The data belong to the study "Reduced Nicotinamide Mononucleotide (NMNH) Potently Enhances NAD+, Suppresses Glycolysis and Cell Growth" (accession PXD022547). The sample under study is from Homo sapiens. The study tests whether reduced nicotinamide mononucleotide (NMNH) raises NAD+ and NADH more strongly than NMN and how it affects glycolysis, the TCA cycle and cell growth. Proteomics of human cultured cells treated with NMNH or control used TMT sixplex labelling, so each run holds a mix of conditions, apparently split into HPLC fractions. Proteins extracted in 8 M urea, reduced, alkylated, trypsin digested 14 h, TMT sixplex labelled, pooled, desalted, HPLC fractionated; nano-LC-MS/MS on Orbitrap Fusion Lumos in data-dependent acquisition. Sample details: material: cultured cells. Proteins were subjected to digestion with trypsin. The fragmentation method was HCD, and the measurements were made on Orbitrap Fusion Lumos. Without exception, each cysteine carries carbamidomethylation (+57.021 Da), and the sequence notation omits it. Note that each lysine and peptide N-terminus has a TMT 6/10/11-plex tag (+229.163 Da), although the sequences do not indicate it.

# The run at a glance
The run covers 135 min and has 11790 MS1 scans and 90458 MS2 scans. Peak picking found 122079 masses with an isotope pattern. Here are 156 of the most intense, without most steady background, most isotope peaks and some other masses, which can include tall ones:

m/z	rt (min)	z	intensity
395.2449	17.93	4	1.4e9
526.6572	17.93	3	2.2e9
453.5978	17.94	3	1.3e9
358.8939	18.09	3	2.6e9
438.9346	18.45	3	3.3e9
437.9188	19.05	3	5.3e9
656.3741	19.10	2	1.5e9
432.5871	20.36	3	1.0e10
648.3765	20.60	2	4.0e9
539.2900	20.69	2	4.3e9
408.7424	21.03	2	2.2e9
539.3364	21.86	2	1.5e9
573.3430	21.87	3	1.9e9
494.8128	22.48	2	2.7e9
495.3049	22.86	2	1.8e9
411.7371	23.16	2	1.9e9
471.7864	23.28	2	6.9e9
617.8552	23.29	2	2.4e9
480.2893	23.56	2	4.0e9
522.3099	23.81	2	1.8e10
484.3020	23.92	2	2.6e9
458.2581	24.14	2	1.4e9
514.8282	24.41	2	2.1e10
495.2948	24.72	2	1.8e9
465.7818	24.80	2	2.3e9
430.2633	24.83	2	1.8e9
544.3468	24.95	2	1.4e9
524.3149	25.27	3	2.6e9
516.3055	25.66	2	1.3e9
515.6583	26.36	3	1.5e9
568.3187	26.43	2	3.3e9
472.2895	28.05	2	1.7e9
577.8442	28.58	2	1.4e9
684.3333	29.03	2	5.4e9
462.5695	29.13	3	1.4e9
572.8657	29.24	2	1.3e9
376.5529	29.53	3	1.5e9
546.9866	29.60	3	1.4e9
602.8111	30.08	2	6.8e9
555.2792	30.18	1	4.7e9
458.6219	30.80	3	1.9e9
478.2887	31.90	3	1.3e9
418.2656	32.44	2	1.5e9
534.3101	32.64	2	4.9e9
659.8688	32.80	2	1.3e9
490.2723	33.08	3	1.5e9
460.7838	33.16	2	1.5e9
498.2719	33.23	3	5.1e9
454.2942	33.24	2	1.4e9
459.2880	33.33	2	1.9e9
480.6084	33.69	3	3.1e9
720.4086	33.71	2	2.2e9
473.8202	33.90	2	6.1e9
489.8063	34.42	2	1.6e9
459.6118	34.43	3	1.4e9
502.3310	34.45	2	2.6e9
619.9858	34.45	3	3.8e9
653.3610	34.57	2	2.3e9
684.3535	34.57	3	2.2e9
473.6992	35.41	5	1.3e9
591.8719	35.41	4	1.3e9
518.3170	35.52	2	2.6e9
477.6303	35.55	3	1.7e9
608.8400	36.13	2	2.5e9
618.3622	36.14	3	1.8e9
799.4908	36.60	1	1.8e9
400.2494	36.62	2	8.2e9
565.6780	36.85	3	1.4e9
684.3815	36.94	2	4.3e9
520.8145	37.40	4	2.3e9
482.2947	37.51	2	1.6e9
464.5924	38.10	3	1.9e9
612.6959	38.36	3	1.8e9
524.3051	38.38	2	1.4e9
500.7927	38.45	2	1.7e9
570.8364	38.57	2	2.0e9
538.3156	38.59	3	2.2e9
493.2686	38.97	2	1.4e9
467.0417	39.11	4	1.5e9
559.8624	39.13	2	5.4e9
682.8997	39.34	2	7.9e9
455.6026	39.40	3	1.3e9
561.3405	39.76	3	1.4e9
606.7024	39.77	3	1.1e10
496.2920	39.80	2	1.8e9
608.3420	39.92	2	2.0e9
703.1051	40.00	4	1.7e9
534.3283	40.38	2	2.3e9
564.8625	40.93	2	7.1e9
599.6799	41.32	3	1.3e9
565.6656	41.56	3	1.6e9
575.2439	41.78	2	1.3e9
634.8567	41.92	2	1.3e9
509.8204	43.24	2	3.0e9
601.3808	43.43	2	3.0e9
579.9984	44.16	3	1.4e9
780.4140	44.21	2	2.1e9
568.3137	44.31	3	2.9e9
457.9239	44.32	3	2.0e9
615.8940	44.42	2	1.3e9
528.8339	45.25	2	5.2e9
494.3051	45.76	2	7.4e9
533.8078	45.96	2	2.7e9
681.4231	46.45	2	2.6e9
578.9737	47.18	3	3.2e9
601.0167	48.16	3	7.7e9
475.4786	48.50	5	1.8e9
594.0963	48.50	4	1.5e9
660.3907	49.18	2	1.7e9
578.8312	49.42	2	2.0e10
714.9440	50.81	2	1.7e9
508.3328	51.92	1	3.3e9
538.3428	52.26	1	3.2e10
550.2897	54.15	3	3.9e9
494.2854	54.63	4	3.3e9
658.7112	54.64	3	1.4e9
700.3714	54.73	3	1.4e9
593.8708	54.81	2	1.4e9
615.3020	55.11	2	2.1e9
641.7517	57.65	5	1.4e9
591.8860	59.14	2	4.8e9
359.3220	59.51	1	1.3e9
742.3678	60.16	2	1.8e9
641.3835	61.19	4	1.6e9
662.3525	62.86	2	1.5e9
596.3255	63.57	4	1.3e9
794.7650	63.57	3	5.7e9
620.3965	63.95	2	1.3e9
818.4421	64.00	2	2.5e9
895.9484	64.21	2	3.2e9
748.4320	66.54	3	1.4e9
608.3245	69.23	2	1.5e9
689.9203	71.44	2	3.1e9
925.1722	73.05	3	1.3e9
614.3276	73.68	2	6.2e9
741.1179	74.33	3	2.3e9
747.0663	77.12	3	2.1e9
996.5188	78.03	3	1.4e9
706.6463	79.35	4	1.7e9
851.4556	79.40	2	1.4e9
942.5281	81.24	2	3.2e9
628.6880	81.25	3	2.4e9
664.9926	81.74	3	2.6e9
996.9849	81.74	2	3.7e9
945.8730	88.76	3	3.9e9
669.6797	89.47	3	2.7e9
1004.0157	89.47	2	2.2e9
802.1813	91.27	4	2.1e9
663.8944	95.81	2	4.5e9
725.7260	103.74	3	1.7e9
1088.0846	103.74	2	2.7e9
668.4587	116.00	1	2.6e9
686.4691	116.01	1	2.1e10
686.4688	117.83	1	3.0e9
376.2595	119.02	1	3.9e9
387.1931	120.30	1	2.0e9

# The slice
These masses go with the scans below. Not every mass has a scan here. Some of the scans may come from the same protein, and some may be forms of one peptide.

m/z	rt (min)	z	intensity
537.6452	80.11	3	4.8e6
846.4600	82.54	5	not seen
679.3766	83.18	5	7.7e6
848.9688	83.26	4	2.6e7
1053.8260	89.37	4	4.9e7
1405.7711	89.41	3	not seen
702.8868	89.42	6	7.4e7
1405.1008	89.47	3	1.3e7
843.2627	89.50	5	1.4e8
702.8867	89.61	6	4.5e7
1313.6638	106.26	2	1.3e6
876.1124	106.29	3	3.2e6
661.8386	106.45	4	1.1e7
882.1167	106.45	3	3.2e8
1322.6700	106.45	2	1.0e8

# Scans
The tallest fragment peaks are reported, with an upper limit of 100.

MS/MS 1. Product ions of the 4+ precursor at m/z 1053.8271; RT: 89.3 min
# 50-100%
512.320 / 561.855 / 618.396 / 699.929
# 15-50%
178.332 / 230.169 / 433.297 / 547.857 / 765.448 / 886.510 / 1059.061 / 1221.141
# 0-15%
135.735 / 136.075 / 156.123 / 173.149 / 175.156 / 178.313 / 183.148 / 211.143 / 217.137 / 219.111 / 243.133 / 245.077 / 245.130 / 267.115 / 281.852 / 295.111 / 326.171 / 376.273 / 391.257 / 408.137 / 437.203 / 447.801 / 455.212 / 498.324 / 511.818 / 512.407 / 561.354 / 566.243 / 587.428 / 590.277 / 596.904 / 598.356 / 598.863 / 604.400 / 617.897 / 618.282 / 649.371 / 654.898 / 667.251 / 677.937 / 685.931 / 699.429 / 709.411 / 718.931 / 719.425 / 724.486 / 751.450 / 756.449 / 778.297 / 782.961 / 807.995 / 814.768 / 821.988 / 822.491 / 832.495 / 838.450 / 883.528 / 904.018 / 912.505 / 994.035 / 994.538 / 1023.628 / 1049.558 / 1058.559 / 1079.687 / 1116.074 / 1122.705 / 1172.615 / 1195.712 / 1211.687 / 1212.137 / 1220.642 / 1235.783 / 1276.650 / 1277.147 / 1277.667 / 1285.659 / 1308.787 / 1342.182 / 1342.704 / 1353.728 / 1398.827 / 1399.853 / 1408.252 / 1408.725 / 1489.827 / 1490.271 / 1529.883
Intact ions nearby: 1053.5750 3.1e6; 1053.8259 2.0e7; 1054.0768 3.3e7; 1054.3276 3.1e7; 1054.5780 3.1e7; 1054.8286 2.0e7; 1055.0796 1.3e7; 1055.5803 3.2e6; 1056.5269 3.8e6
Leading candidate: KHGLEVIYMIEPIDEYCVQQLKEFEGK (confidence 99%)
From: Heat shock protein HSP 90-alpha (HSP90AA1, P07900)
Peaks accounted for:
136.075 Y immonium
183.148 internal-PI-CO
211.143 internal-PI
217.137 internal-MI-CO
230.169 intact tag
243.133 internal-LE
245.077 internal-DE
245.130 internal-MI
267.115 internal-YM-CO
295.111 internal-YM
326.171 internal-PID
376.273 y1
391.257 b3²⁺
408.137 internal-DEY
433.297 y2
447.801 b4²⁺
455.212 internal-EPID
512.320 b5²⁺
561.855 b6²⁺
587.428 b1
598.356 y6²⁺
618.396 b7²⁺
654.898 y7²⁺
699.929 b8²⁺
709.411 y4
718.931 y8²⁺
724.486 b2
756.449 b9-H2O²⁺
765.448 b9²⁺
782.961 y9²⁺
821.988 b10²⁺
822.491 b10²⁺ isotope
832.495 y10²⁺
838.450 y5
886.510 b11²⁺
912.505 y11²⁺
994.035 y12²⁺
994.538 y12²⁺ isotope
1023.628 b5
1049.558 precursor-NH3⁴⁺
1058.559 y13²⁺
1059.061 y13²⁺ isotope
1116.074 y14²⁺
1122.705 b6
1172.615 y15²⁺
1195.712 y6
1212.137 y16-H2O²⁺
1221.141 y16²⁺
1235.783 b7
1276.650 y17-H2O²⁺
1277.147 y17-NH3²⁺
1285.659 y17²⁺
1308.787 y7
1529.883 b9

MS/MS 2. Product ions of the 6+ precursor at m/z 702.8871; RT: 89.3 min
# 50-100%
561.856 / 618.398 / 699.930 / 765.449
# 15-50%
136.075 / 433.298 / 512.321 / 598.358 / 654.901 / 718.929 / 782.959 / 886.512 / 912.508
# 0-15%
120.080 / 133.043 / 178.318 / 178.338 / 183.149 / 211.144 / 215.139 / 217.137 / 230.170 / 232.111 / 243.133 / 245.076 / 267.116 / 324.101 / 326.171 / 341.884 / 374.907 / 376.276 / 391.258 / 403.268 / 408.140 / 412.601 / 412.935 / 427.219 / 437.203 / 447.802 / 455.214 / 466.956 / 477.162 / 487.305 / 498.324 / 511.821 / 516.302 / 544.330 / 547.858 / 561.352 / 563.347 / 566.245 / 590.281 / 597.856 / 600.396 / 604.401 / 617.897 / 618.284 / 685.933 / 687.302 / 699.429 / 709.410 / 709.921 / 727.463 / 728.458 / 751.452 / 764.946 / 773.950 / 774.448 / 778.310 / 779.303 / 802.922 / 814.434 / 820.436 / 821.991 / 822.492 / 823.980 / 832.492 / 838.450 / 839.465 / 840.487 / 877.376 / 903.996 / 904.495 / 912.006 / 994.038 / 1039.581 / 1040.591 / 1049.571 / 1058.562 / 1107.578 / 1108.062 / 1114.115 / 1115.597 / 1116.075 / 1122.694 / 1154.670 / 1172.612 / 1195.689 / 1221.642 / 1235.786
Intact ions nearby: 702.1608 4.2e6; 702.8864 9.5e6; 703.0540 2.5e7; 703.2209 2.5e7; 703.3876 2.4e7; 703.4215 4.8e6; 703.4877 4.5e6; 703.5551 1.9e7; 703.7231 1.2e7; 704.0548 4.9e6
Same neutral mass as scan 1, in a different charge state and at about the same time. Shared peaks include that scan's y8²⁺, y9²⁺, y10²⁺, y11²⁺, y12²⁺, y13²⁺, y14²⁺ and y15²⁺.
Leading candidate: KHGLEVIYMIEPIDEYCVQQLKEFEGK (confidence 99%)
From: Heat shock protein HSP 90-alpha (HSP90AA1, P07900)
Peaks accounted for:
120.080 F immonium
133.043 C(cam) immonium
136.075 Y immonium
183.149 internal-PI-CO
211.144 internal-PI
215.139 internal-LE-CO
230.170 intact tag
243.133 internal-LE
245.076 internal-DE
324.101 internal-YC
326.171 internal-PID
341.884 b5³⁺
374.907 b6³⁺
376.276 y1
391.258 b3²⁺
408.140 internal-DEY
412.601 b7³⁺
412.935 b7³⁺ isotope
433.298 y2
447.802 b4²⁺
455.214 internal-EPID
466.956 b8³⁺
487.305 internal-KE
512.321 b5²⁺
544.330 y3-H2O
561.856 b6²⁺
598.358 y6²⁺
600.396 internal-LKE
618.398 b7²⁺
654.901 y7²⁺
699.930 b8²⁺
709.410 y4
709.921 y8-H2O²⁺
718.929 y8²⁺
727.463 internal-QQLK
765.449 b9²⁺
773.950 y9-H2O²⁺
774.448 y9-NH3²⁺
778.310 internal-PIDEYC
782.959 y9²⁺
814.434 y16³⁺
820.436 y5-H2O
821.991 b10²⁺
822.492 b10²⁺ isotope
823.980 y10-NH3²⁺
832.492 y10²⁺
838.450 y5
886.512 b11²⁺
903.996 y11-NH3²⁺
904.495 y11-NH3²⁺ isotope
912.508 y11²⁺
994.038 y12²⁺
1040.591 b14-NH3²⁺
1058.562 y13²⁺
1116.075 y14²⁺
1122.694 b6
1172.612 y15²⁺
1235.786 b7

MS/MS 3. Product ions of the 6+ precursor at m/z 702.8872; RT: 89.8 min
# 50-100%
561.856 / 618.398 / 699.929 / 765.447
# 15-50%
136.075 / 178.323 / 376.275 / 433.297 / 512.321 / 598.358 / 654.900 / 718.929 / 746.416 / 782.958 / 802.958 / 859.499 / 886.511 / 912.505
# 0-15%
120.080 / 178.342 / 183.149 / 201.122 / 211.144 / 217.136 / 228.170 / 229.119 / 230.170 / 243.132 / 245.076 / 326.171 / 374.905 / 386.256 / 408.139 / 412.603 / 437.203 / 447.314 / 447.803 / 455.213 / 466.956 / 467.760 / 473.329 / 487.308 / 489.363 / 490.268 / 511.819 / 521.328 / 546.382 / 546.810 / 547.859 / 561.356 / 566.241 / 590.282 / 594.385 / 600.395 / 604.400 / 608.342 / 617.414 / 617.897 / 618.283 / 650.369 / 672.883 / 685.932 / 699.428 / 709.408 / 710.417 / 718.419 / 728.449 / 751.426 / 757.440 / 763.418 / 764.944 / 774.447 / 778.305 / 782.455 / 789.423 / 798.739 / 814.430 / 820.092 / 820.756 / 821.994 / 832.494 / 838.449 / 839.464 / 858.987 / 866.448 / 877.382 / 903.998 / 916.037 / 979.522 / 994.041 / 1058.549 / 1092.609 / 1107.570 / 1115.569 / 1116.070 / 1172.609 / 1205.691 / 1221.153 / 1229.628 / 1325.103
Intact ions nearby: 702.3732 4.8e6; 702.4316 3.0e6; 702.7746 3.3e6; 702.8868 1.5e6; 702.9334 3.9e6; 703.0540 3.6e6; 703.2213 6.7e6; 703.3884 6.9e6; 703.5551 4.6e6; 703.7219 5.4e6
Same neutral mass as scan 1, in a different charge state and at about the same time. Recurring here: that scan's y8²⁺, y9²⁺, y10²⁺, y11²⁺, y12²⁺, y14²⁺, y15²⁺ and y16²⁺.
Leading candidate: KHGLEVIYMIEPIDEYCVQQLKEFEGK (confidence 98%)
From: Heat shock protein HSP 90-alpha (HSP90AA1, P07900)
Peaks accounted for:
120.080 F immonium
136.075 Y immonium
183.149 internal-PI-CO
201.122 internal-EV-CO
211.144 internal-PI
229.119 internal-EV
230.170 intact tag
243.132 internal-LE
245.076 internal-DE
326.171 internal-PID
374.905 b6³⁺
376.275 y1
408.139 internal-DEY
412.603 b7³⁺
433.297 y2
447.803 b4²⁺
455.213 internal-EPID
466.956 b8³⁺
487.308 internal-KE
512.321 b5²⁺
561.856 b6²⁺
598.358 y6²⁺
600.395 internal-LKE
618.398 b7²⁺
654.900 y7²⁺
699.929 b8²⁺
709.408 y4
710.417 y8-NH3²⁺
718.929 y8²⁺
728.449 internal-QLKE
763.418 internal-KEFE
765.447 b9²⁺
774.447 y9-NH3²⁺
778.305 internal-PIDEYC
782.958 y9²⁺
814.430 y16³⁺
821.994 b10²⁺
832.494 y10²⁺
838.449 y5
886.511 b11²⁺
903.998 y11-NH3²⁺
912.505 y11²⁺
994.041 y12²⁺
1107.570 y14-NH3²⁺
1116.070 y14²⁺
1172.609 y15²⁺
1221.153 y16²⁺

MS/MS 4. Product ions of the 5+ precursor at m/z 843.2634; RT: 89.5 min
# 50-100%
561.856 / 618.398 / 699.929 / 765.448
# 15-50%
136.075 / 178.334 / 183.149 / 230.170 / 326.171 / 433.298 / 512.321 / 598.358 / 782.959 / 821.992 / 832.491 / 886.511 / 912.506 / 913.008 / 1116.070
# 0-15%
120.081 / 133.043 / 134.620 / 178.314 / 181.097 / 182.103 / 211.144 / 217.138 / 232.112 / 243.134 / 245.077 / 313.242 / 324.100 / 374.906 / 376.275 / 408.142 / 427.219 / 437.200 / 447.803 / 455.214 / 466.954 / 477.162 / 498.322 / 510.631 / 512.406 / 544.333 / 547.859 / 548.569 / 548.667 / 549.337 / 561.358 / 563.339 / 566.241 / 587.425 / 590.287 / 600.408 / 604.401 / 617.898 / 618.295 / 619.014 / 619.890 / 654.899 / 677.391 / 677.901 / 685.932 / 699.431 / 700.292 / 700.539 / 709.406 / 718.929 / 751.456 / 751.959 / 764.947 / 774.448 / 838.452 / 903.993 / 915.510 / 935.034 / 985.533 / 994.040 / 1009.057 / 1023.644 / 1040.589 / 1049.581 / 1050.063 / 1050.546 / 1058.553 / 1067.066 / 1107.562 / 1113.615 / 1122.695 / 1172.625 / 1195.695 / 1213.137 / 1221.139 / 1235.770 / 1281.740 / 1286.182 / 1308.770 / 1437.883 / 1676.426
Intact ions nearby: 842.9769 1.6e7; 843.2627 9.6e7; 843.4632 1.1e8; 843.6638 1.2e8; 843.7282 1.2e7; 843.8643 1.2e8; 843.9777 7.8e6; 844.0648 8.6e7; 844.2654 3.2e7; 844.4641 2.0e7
Same neutral mass as scan 3, in a different charge state and at about the same time. Shared peaks include that scan's y8²⁺, y9²⁺, y10²⁺, y11²⁺, y12²⁺, y14²⁺, y15²⁺ and y16²⁺.
Leading candidate: KHGLEVIYMIEPIDEYCVQQLKEFEGK (confidence 99%)
From: Heat shock protein HSP 90-alpha (HSP90AA1, P07900)
Peaks accounted for:
120.081 F immonium
133.043 C(cam) immonium
136.075 Y immonium
183.149 internal-PI-CO
211.144 internal-PI
230.170 intact tag
243.134 internal-LE
245.077 internal-DE
324.100 internal-YC
326.171 internal-PID
374.906 b6³⁺
376.275 y1
408.142 internal-DEY
433.298 y2
447.803 b4²⁺
455.214 internal-EPID
466.954 b8³⁺
510.631 b9³⁺
512.321 b5²⁺
544.333 y3-H2O
561.856 b6²⁺
587.425 b1
598.358 y6²⁺
618.398 b7²⁺
654.899 y7²⁺
699.929 b8²⁺
709.406 y4
718.929 y8²⁺
765.448 b9²⁺
774.448 y9-NH3²⁺
782.959 y9²⁺
821.992 b10²⁺
832.491 y10²⁺
838.452 y5
886.511 b11²⁺
903.993 y11-NH3²⁺
912.506 y11²⁺
913.008 y11²⁺ isotope
935.034 b12²⁺
985.533 y12-NH3²⁺
994.040 y12²⁺
1023.644 b5
1040.589 b14-NH3²⁺
1058.553 y13²⁺
1107.562 y14-NH3²⁺
1113.615 b15²⁺
1116.070 y14²⁺
1122.695 b6
1172.625 y15²⁺
1195.695 y6
1221.139 y16²⁺

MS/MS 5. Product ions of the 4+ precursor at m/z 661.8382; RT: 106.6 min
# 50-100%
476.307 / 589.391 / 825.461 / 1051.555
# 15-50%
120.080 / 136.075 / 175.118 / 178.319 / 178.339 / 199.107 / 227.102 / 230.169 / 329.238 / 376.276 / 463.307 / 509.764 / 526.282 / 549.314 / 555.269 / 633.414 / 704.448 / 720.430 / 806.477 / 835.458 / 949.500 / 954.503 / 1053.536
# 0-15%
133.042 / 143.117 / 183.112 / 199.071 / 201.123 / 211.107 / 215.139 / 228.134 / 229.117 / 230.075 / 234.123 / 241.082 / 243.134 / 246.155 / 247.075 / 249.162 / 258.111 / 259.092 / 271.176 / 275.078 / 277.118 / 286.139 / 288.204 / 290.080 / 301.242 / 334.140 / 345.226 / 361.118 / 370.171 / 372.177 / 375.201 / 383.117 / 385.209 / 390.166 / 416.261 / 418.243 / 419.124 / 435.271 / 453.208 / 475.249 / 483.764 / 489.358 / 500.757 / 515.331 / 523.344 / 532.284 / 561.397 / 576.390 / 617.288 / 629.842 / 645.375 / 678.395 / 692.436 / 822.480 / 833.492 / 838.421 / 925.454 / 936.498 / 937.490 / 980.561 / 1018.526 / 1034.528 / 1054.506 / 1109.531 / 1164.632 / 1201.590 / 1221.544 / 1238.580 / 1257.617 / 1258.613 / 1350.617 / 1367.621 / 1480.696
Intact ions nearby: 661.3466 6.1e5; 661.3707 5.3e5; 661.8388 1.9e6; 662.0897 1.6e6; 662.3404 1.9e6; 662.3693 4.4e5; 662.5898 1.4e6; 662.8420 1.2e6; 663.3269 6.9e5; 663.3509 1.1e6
Leading candidate: VFIMDNCEELIPEYLNFIR (confidence 99%)
From: Heat shock protein HSP 90-alpha (HSP90AA1, P07900)
Peaks accounted for:
120.080 F immonium
133.042 C(cam) immonium
136.075 Y immonium
175.118 y1
199.107 internal-PE-CO
215.139 internal-EL-CO
227.102 internal-PE
228.134 internal-LN
230.075 internal-DN
230.169 intact tag
241.082 internal-EE-H2O
243.134 internal-EL
247.075 internal-MD
259.092 internal-EE
271.176 y2-NH3
275.078 internal-NC
288.204 y2
290.080 internal-CE
301.242 a1
329.238 b1
361.118 internal-MDN
372.177 internal-EEL
375.201 internal-LNF
390.166 internal-PEY
418.243 y3-NH3
419.124 internal-CEE
435.271 y3
476.307 b2
526.282 y8²⁺
532.284 y4-NH3
549.314 y4
561.397 a3
589.391 b3
617.288 internal-PEYLN
645.375 y5-NH3
692.436 a4
720.430 b4
825.461 y6
835.458 b5
936.498 y7-H2O
949.500 b6
954.503 y7
1034.528 y8-NH3
1051.555 y8
1109.531 b7
1164.632 y9
1221.544 b8-NH3
1238.580 b8
1367.621 b9
1480.696 b10

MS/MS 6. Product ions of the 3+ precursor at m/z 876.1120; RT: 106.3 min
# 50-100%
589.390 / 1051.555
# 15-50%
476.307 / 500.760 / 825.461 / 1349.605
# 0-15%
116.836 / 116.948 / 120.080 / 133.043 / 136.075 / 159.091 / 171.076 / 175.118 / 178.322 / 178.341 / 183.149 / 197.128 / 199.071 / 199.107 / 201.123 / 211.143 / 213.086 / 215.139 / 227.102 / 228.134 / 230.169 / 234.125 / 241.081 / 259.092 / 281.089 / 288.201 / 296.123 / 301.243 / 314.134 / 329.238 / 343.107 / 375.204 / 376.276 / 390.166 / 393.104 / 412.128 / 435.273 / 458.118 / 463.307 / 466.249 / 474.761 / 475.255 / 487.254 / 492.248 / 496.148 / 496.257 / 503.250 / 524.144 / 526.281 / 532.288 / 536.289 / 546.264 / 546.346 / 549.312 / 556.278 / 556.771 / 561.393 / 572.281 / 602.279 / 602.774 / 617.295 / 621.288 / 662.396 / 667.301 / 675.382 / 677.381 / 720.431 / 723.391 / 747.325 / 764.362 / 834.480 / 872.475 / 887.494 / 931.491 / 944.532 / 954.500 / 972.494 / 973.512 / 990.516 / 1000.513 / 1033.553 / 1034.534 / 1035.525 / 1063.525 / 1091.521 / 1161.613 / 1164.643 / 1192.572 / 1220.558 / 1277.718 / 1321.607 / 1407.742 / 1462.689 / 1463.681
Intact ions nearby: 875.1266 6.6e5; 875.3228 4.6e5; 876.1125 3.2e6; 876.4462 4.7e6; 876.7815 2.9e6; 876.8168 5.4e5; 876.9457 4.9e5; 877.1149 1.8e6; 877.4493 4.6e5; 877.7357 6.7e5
Compared with scan 5, this peptide measures about 18.01 Da lighter. Shared peaks include scan 5's y2, y3, y4, y6, y7, y8, y8²⁺ and y9. Moved by the same mass: scan 5's b6 to 931.491, b7 to 1091.521, b8 to 1220.558, b9 to 1349.605, b10 to 1462.689.
Leading candidate: VFIMD(-18.01)NCEELIPEYLNFIR (confidence 85%); other (confidence 15%)
From: Heat shock protein HSP 90-alpha (HSP90AA1, P07900)
Peaks accounted for:
120.080 F immonium
133.043 C(cam) immonium
136.075 Y immonium
175.118 y1
183.149 internal-IP-CO
199.107 internal-PE-CO
211.143 internal-IP
227.102 internal-PE
228.134 internal-LN
230.169 intact tag
241.081 internal-EE-H2O
259.092 internal-EE
288.201 y2
301.243 a1
329.238 b1
343.107 internal-MD(-18.01)N
375.204 internal-LNF
390.166 internal-PEY
435.273 y3
476.307 b2
503.250 internal-IPEY
526.281 y8²⁺
532.288 y4-NH3
549.312 y4
561.393 a3
589.390 b3
617.295 internal-PEYLN
662.396 y5
720.431 b4
764.362 internal-PEYLNF
825.461 y6
931.491 b6
954.500 y7
1033.553 y8-H2O
1034.534 y8-NH3
1051.555 y8
1063.525 a7
1091.521 b7
1164.643 y9
1192.572 a8
1220.558 b8
1277.718 y10
1321.607 a9
1349.605 b9
1462.689 b10
1463.681 b10 isotope

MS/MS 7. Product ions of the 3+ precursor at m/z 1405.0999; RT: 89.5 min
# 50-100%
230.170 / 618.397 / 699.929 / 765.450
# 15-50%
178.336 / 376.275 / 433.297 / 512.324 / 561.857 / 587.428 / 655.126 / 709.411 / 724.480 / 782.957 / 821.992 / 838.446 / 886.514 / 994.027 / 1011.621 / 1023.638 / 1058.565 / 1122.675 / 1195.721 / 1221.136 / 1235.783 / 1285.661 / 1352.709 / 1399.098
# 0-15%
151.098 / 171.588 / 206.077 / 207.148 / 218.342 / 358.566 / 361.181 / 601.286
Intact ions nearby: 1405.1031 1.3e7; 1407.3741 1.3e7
Leading candidate: KHGLEVIYMIEPIDEYCVQQLKEFEGK at M+1 (confidence 99%)
From: Heat shock protein HSP 90-alpha (HSP90AA1, P07900)
Peaks accounted for:
230.170 intact tag
376.275 y1
433.297 y2
512.324 b5²⁺
561.857 b6²⁺
587.428 b1
618.397 b7²⁺
699.929 b8²⁺
709.411 y4
724.480 b2
765.450 b9²⁺
782.957 y9²⁺
821.992 b10²⁺
838.446 y5
886.514 b11²⁺
994.027 y12²⁺
1023.638 b5
1058.565 y13²⁺
1195.721 y6
1221.136 y16²⁺
1235.783 b7
1285.661 y17²⁺
1399.098 precursor-NH3³⁺

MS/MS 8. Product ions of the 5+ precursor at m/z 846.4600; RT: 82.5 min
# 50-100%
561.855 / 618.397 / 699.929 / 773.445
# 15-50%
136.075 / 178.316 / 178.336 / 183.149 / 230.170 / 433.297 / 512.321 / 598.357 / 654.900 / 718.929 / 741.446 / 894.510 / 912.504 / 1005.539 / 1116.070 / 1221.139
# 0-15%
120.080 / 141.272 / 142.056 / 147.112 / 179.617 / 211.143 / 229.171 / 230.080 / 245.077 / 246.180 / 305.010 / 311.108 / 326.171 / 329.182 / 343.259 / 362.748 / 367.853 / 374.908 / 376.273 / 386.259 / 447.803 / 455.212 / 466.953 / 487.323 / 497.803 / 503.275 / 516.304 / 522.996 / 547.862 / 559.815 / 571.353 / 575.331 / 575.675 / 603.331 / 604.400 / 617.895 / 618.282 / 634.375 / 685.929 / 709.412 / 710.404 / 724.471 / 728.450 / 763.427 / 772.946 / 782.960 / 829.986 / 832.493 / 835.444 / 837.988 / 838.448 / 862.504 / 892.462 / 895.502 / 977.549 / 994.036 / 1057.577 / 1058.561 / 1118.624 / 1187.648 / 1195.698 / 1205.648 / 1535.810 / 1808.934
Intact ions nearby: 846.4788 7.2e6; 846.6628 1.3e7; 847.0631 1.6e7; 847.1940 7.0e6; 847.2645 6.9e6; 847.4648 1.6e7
Compared with scan 4, this peptide measures about 15.98 Da heavier. The peaks in common include that scan's y8²⁺, y9²⁺, y10²⁺, y11²⁺, y12²⁺, y13²⁺, y14²⁺ and y16²⁺. Shifted by that mass, divided by the ion's charge: scan 4's b9²⁺ to 773.445, b10²⁺ to 829.986, b11²⁺ to 894.510.
Leading candidate: KHGLEVIYM(+15.99)IEPIDEYCVQQLKEFEGK (confidence 99%)
From: Heat shock protein HSP 90-alpha (HSP90AA1, P07900)
Peaks accounted for:
120.080 F immonium
136.075 Y immonium
183.149 internal-PI-CO
211.143 internal-PI
230.170 intact tag
245.077 internal-DE
311.108 internal-YM(+15.99)
326.171 internal-PID
362.748 b2²⁺
374.908 b6³⁺
376.273 y1
433.297 y2
447.803 b4²⁺
455.212 internal-EPID
466.953 b8³⁺
512.321 b5²⁺
561.855 b6²⁺
598.357 y6²⁺
618.397 b7²⁺
634.375 internal-KEF
654.900 y7²⁺
699.929 b8²⁺
709.412 y4
718.929 y8²⁺
728.450 internal-QLKE
773.445 b9²⁺
782.960 y9²⁺
829.986 b10²⁺
832.493 y10²⁺
838.448 y5
894.510 b11²⁺
912.504 y11²⁺
994.036 y12²⁺
1058.561 y13²⁺
1116.070 y14²⁺
1195.698 y6
1221.139 y16²⁺

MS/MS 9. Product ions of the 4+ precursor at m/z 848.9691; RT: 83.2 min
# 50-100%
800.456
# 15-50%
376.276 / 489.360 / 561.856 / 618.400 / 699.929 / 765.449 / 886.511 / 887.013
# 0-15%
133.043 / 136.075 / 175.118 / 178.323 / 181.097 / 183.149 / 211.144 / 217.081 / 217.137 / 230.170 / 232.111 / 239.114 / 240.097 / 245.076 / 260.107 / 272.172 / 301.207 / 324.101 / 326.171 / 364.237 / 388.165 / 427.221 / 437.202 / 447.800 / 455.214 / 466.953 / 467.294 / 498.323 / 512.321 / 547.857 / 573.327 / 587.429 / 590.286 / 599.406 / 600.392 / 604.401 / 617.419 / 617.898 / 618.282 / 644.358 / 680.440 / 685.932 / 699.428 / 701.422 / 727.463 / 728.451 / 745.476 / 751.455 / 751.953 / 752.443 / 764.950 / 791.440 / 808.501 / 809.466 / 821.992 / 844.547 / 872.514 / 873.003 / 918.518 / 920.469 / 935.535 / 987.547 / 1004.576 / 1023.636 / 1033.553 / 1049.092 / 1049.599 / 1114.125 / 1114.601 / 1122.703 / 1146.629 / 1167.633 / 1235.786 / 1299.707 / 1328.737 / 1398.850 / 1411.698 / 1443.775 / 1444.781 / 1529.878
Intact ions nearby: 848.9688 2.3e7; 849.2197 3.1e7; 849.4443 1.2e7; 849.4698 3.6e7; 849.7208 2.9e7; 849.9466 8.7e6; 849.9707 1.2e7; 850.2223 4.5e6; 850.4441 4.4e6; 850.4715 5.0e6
Compared with scan 2, this peptide measures about 819.43 Da lighter. Recurring here: scan 2's b7, b7²⁺, b8²⁺, b8³⁺, b9²⁺, b10²⁺, b11²⁺ and y1.
Leading candidate: KHGLEVIYMIEPIDEYCVQQLK (confidence 99%)
From: Heat shock protein HSP 90-alpha (HSP90AA1, P07900)
Peaks accounted for:
133.043 C(cam) immonium
136.075 Y immonium
183.149 internal-PI-CO
211.144 internal-PI
217.081 internal-DE-CO
230.170 intact tag
232.111 internal-CV-CO
245.076 internal-DE
260.107 internal-CV
324.101 internal-YC
326.171 internal-PID
376.276 y1
388.165 internal-CVQ
447.800 b4²⁺
455.214 internal-EPID
466.953 b8³⁺
489.360 y2
512.321 b5²⁺
561.856 b6²⁺
587.429 b1
599.406 y3-H2O
600.392 y3-NH3
617.419 y3
618.400 b7²⁺
699.929 b8²⁺
727.463 y4-H2O
728.451 y4-NH3
745.476 y4
765.449 b9²⁺
821.992 b10²⁺
844.547 y5
886.511 b11²⁺
887.013 b11²⁺ isotope
987.547 y6-NH3
1004.576 y6
1023.636 b5
1049.092 b14²⁺
1049.599 b14²⁺ isotope
1122.703 b6
1167.633 y7
1235.786 b7
1398.850 b8
1411.698 y9
1529.878 b9

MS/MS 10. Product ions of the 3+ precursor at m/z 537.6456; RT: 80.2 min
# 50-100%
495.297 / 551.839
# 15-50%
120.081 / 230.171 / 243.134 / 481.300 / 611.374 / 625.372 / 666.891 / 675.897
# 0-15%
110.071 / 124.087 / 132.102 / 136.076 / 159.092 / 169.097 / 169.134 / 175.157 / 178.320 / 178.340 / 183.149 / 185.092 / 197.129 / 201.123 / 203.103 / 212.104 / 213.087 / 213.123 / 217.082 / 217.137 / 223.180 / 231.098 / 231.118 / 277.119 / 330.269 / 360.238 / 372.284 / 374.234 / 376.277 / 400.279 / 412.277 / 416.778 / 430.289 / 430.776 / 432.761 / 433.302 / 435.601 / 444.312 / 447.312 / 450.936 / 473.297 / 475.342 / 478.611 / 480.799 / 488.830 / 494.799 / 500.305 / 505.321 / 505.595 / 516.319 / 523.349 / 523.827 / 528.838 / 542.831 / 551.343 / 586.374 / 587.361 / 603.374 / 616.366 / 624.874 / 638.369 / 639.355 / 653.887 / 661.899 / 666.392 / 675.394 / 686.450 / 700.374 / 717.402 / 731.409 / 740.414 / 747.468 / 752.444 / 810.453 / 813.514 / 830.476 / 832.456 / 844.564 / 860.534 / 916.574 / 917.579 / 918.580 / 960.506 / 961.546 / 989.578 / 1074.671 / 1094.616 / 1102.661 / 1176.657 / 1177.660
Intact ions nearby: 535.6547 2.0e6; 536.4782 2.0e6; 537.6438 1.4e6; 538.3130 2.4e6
Leading candidate: KCLELFTEL (confidence 98%)
From: Heat shock protein HSP 90-alpha (HSP90AA1, P07900)
Peaks accounted for:
120.081 F immonium
132.102 y1
203.103 internal-TE-CO
213.087 internal-TE-H2O
230.171 intact tag
231.098 internal-TE
243.134 y2-H2O
374.234 b2²⁺
430.776 b3²⁺
495.297 b4²⁺
542.831 b5-H2O²⁺
551.839 b5²⁺
616.366 b6-H2O²⁺
625.372 b6²⁺
666.891 b7-H2O²⁺
675.897 b7²⁺
731.409 b8-H2O²⁺
740.414 b8²⁺
747.468 b2
860.534 b3
989.578 b4
1074.671 a5
1102.661 b5

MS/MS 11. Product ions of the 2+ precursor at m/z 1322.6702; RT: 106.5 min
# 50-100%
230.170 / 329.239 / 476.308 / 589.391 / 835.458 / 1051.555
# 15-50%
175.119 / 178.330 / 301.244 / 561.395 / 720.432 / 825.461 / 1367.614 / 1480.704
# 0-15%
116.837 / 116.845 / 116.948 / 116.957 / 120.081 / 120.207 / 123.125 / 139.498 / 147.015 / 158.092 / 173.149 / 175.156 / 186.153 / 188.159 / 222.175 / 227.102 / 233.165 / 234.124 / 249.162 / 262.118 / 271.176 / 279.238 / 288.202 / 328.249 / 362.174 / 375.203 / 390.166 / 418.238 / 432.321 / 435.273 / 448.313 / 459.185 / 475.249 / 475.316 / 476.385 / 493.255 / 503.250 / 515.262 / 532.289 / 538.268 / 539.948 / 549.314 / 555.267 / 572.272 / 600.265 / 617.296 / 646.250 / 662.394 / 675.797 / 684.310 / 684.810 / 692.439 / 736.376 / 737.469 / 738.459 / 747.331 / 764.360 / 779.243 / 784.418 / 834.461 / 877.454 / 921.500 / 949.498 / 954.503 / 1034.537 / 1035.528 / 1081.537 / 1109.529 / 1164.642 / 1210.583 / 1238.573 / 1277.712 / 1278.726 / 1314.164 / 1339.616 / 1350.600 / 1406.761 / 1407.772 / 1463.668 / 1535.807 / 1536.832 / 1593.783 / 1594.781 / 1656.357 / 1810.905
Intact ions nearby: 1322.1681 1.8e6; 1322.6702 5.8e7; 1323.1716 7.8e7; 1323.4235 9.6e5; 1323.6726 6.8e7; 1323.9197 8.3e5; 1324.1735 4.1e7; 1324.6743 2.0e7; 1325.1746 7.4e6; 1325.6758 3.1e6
The same neutral mass as scan 5, in a different charge state and at about the same time. Recurring here: that scan's y1, y2, y3, y4, y6, y7, y8 and y9.
Leading candidate: VFIMDNCEELIPEYLNFIR (confidence 99%)
From: Heat shock protein HSP 90-alpha (HSP90AA1, P07900)
Peaks accounted for:
120.081 F immonium
158.092 y1-NH3
175.119 y1
227.102 internal-PE
230.170 intact tag
234.124 internal-NF-CO
262.118 internal-NF
271.176 y2-NH3
288.202 y2
301.244 a1
329.239 b1
375.203 internal-LNF
390.166 internal-PEY
435.273 y3
448.313 a2
476.308 b2
503.250 internal-IPEY
532.289 y4-NH3
538.268 internal-YLNF
549.314 y4
561.395 a3
589.391 b3
617.296 internal-PEYLN
662.394 y5
692.439 a4
720.432 b4
764.360 internal-PEYLNF
825.461 y6
835.458 b5
921.500 a6
949.498 b6
954.503 y7
1034.537 y8-NH3
1051.555 y8
1081.537 a7
1109.529 b7
1164.642 y9
1210.583 a8
1238.573 b8
1277.712 y10
1278.726 y10 isotope
1314.164 precursor-NH3²⁺
1339.616 a9
1350.600 b9-NH3
1367.614 b9
1406.761 y11
1407.772 y11 isotope
1463.668 b10-NH3
1480.704 b10
1535.807 y12
1593.783 b11
1594.781 b11 isotope

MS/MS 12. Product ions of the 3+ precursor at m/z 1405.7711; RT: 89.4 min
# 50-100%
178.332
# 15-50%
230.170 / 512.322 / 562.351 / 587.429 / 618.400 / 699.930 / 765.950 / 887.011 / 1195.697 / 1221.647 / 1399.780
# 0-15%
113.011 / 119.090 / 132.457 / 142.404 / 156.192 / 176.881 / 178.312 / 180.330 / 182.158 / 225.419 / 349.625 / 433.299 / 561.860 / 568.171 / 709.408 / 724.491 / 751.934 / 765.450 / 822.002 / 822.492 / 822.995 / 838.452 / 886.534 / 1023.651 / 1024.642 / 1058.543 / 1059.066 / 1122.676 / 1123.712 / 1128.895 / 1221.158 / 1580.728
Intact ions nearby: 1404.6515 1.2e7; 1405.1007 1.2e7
Leading candidate: KHGLEVIYMIEPIDEYCVQQLKEFEGK at M+3 (confidence 98%)
From: Heat shock protein HSP 90-alpha (HSP90AA1, P07900)
Peaks accounted for:
230.170 intact tag
433.299 y2
512.322 b5²⁺
561.860 b6²⁺
568.171 internal-DEYC
587.429 b1
618.400 b7²⁺
699.930 b8²⁺
709.408 y4
724.491 b2
765.450 b9²⁺
765.950 b9²⁺ isotope
822.002 b10²⁺
838.452 y5
1023.651 b5
1195.697 y6
1221.158 y16²⁺

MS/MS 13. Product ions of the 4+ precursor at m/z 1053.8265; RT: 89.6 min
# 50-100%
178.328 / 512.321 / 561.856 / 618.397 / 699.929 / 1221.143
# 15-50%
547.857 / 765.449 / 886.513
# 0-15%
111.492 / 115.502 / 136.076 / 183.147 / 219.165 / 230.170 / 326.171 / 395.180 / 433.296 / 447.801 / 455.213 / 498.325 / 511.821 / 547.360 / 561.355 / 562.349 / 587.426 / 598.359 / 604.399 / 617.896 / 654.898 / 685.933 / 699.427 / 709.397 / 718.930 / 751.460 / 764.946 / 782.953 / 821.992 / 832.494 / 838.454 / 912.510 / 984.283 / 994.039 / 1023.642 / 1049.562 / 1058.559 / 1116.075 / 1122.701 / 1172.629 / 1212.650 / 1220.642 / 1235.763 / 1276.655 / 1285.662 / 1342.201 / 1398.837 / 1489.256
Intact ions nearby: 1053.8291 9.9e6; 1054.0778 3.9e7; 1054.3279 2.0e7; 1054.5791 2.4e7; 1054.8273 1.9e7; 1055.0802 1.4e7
The same neutral mass as scan 2, at another charge and at about the same time. Recurring here: that scan's y8²⁺, y9²⁺, y10²⁺, y11²⁺, y12²⁺, y13²⁺, y14²⁺ and y15²⁺.
Leading candidate: KHGLEVIYMIEPIDEYCVQQLKEFEGK (confidence 99%)
From: Heat shock protein HSP 90-alpha (HSP90AA1, P07900)
Peaks accounted for:
136.076 Y immonium
230.170 intact tag
326.171 internal-PID
433.296 y2
447.801 b4²⁺
455.213 internal-EPID
512.321 b5²⁺
561.856 b6²⁺
587.426 b1
598.359 y6²⁺
618.397 b7²⁺
654.898 y7²⁺
699.929 b8²⁺
718.930 y8²⁺
765.449 b9²⁺
782.953 y9²⁺
821.992 b10²⁺
832.494 y10²⁺
838.454 y5
886.513 b11²⁺
912.510 y11²⁺
994.039 y12²⁺
1023.642 b5
1049.562 precursor-NH3⁴⁺
1058.559 y13²⁺
1116.075 y14²⁺
1122.701 b6
1172.629 y15²⁺
1221.143 y16²⁺
1276.655 y17-H2O²⁺
1285.662 y17²⁺
1342.201 y18²⁺
1398.837 b8
1489.256 y20²⁺

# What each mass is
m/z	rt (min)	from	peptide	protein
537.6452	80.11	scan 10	KCLELFTEL	HSP90AA1
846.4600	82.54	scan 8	KHGLEVIYM(+15.99)IEPIDEYCVQQLKEFEGK	HSP90AA1
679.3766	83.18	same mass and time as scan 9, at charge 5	KHGLEVIYMIEPIDEYCVQQLK	HSP90AA1
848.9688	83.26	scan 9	KHGLEVIYMIEPIDEYCVQQLK	HSP90AA1
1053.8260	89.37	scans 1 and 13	KHGLEVIYMIEPIDEYCVQQLKEFEGK	HSP90AA1
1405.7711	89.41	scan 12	KHGLEVIYMIEPIDEYCVQQLKEFEGK at M+3	HSP90AA1
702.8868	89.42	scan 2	KHGLEVIYMIEPIDEYCVQQLKEFEGK	HSP90AA1
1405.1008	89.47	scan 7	KHGLEVIYMIEPIDEYCVQQLKEFEGK at M+1	HSP90AA1
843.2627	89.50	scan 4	KHGLEVIYMIEPIDEYCVQQLKEFEGK	HSP90AA1
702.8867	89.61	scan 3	KHGLEVIYMIEPIDEYCVQQLKEFEGK	HSP90AA1
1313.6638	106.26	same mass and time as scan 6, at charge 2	VFIMD(-18.01)NCEELIPEYLNFIR	HSP90AA1
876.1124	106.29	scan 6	VFIMD(-18.01)NCEELIPEYLNFIR	HSP90AA1
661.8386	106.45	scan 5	VFIMDNCEELIPEYLNFIR	HSP90AA1
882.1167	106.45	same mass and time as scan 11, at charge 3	VFIMDNCEELIPEYLNFIR	HSP90AA1
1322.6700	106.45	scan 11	VFIMDNCEELIPEYLNFIR	HSP90AA1

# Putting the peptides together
- Scans 1, 2, 3, 4, 5, 6, 7, 8, 9, 10, 11, 12 and 13: 4 peptides of Heat shock protein HSP 90-alpha (HSP90AA1, P07900). These scans cover residues 368-386, 419-427 and 513-539 of its 732 residues.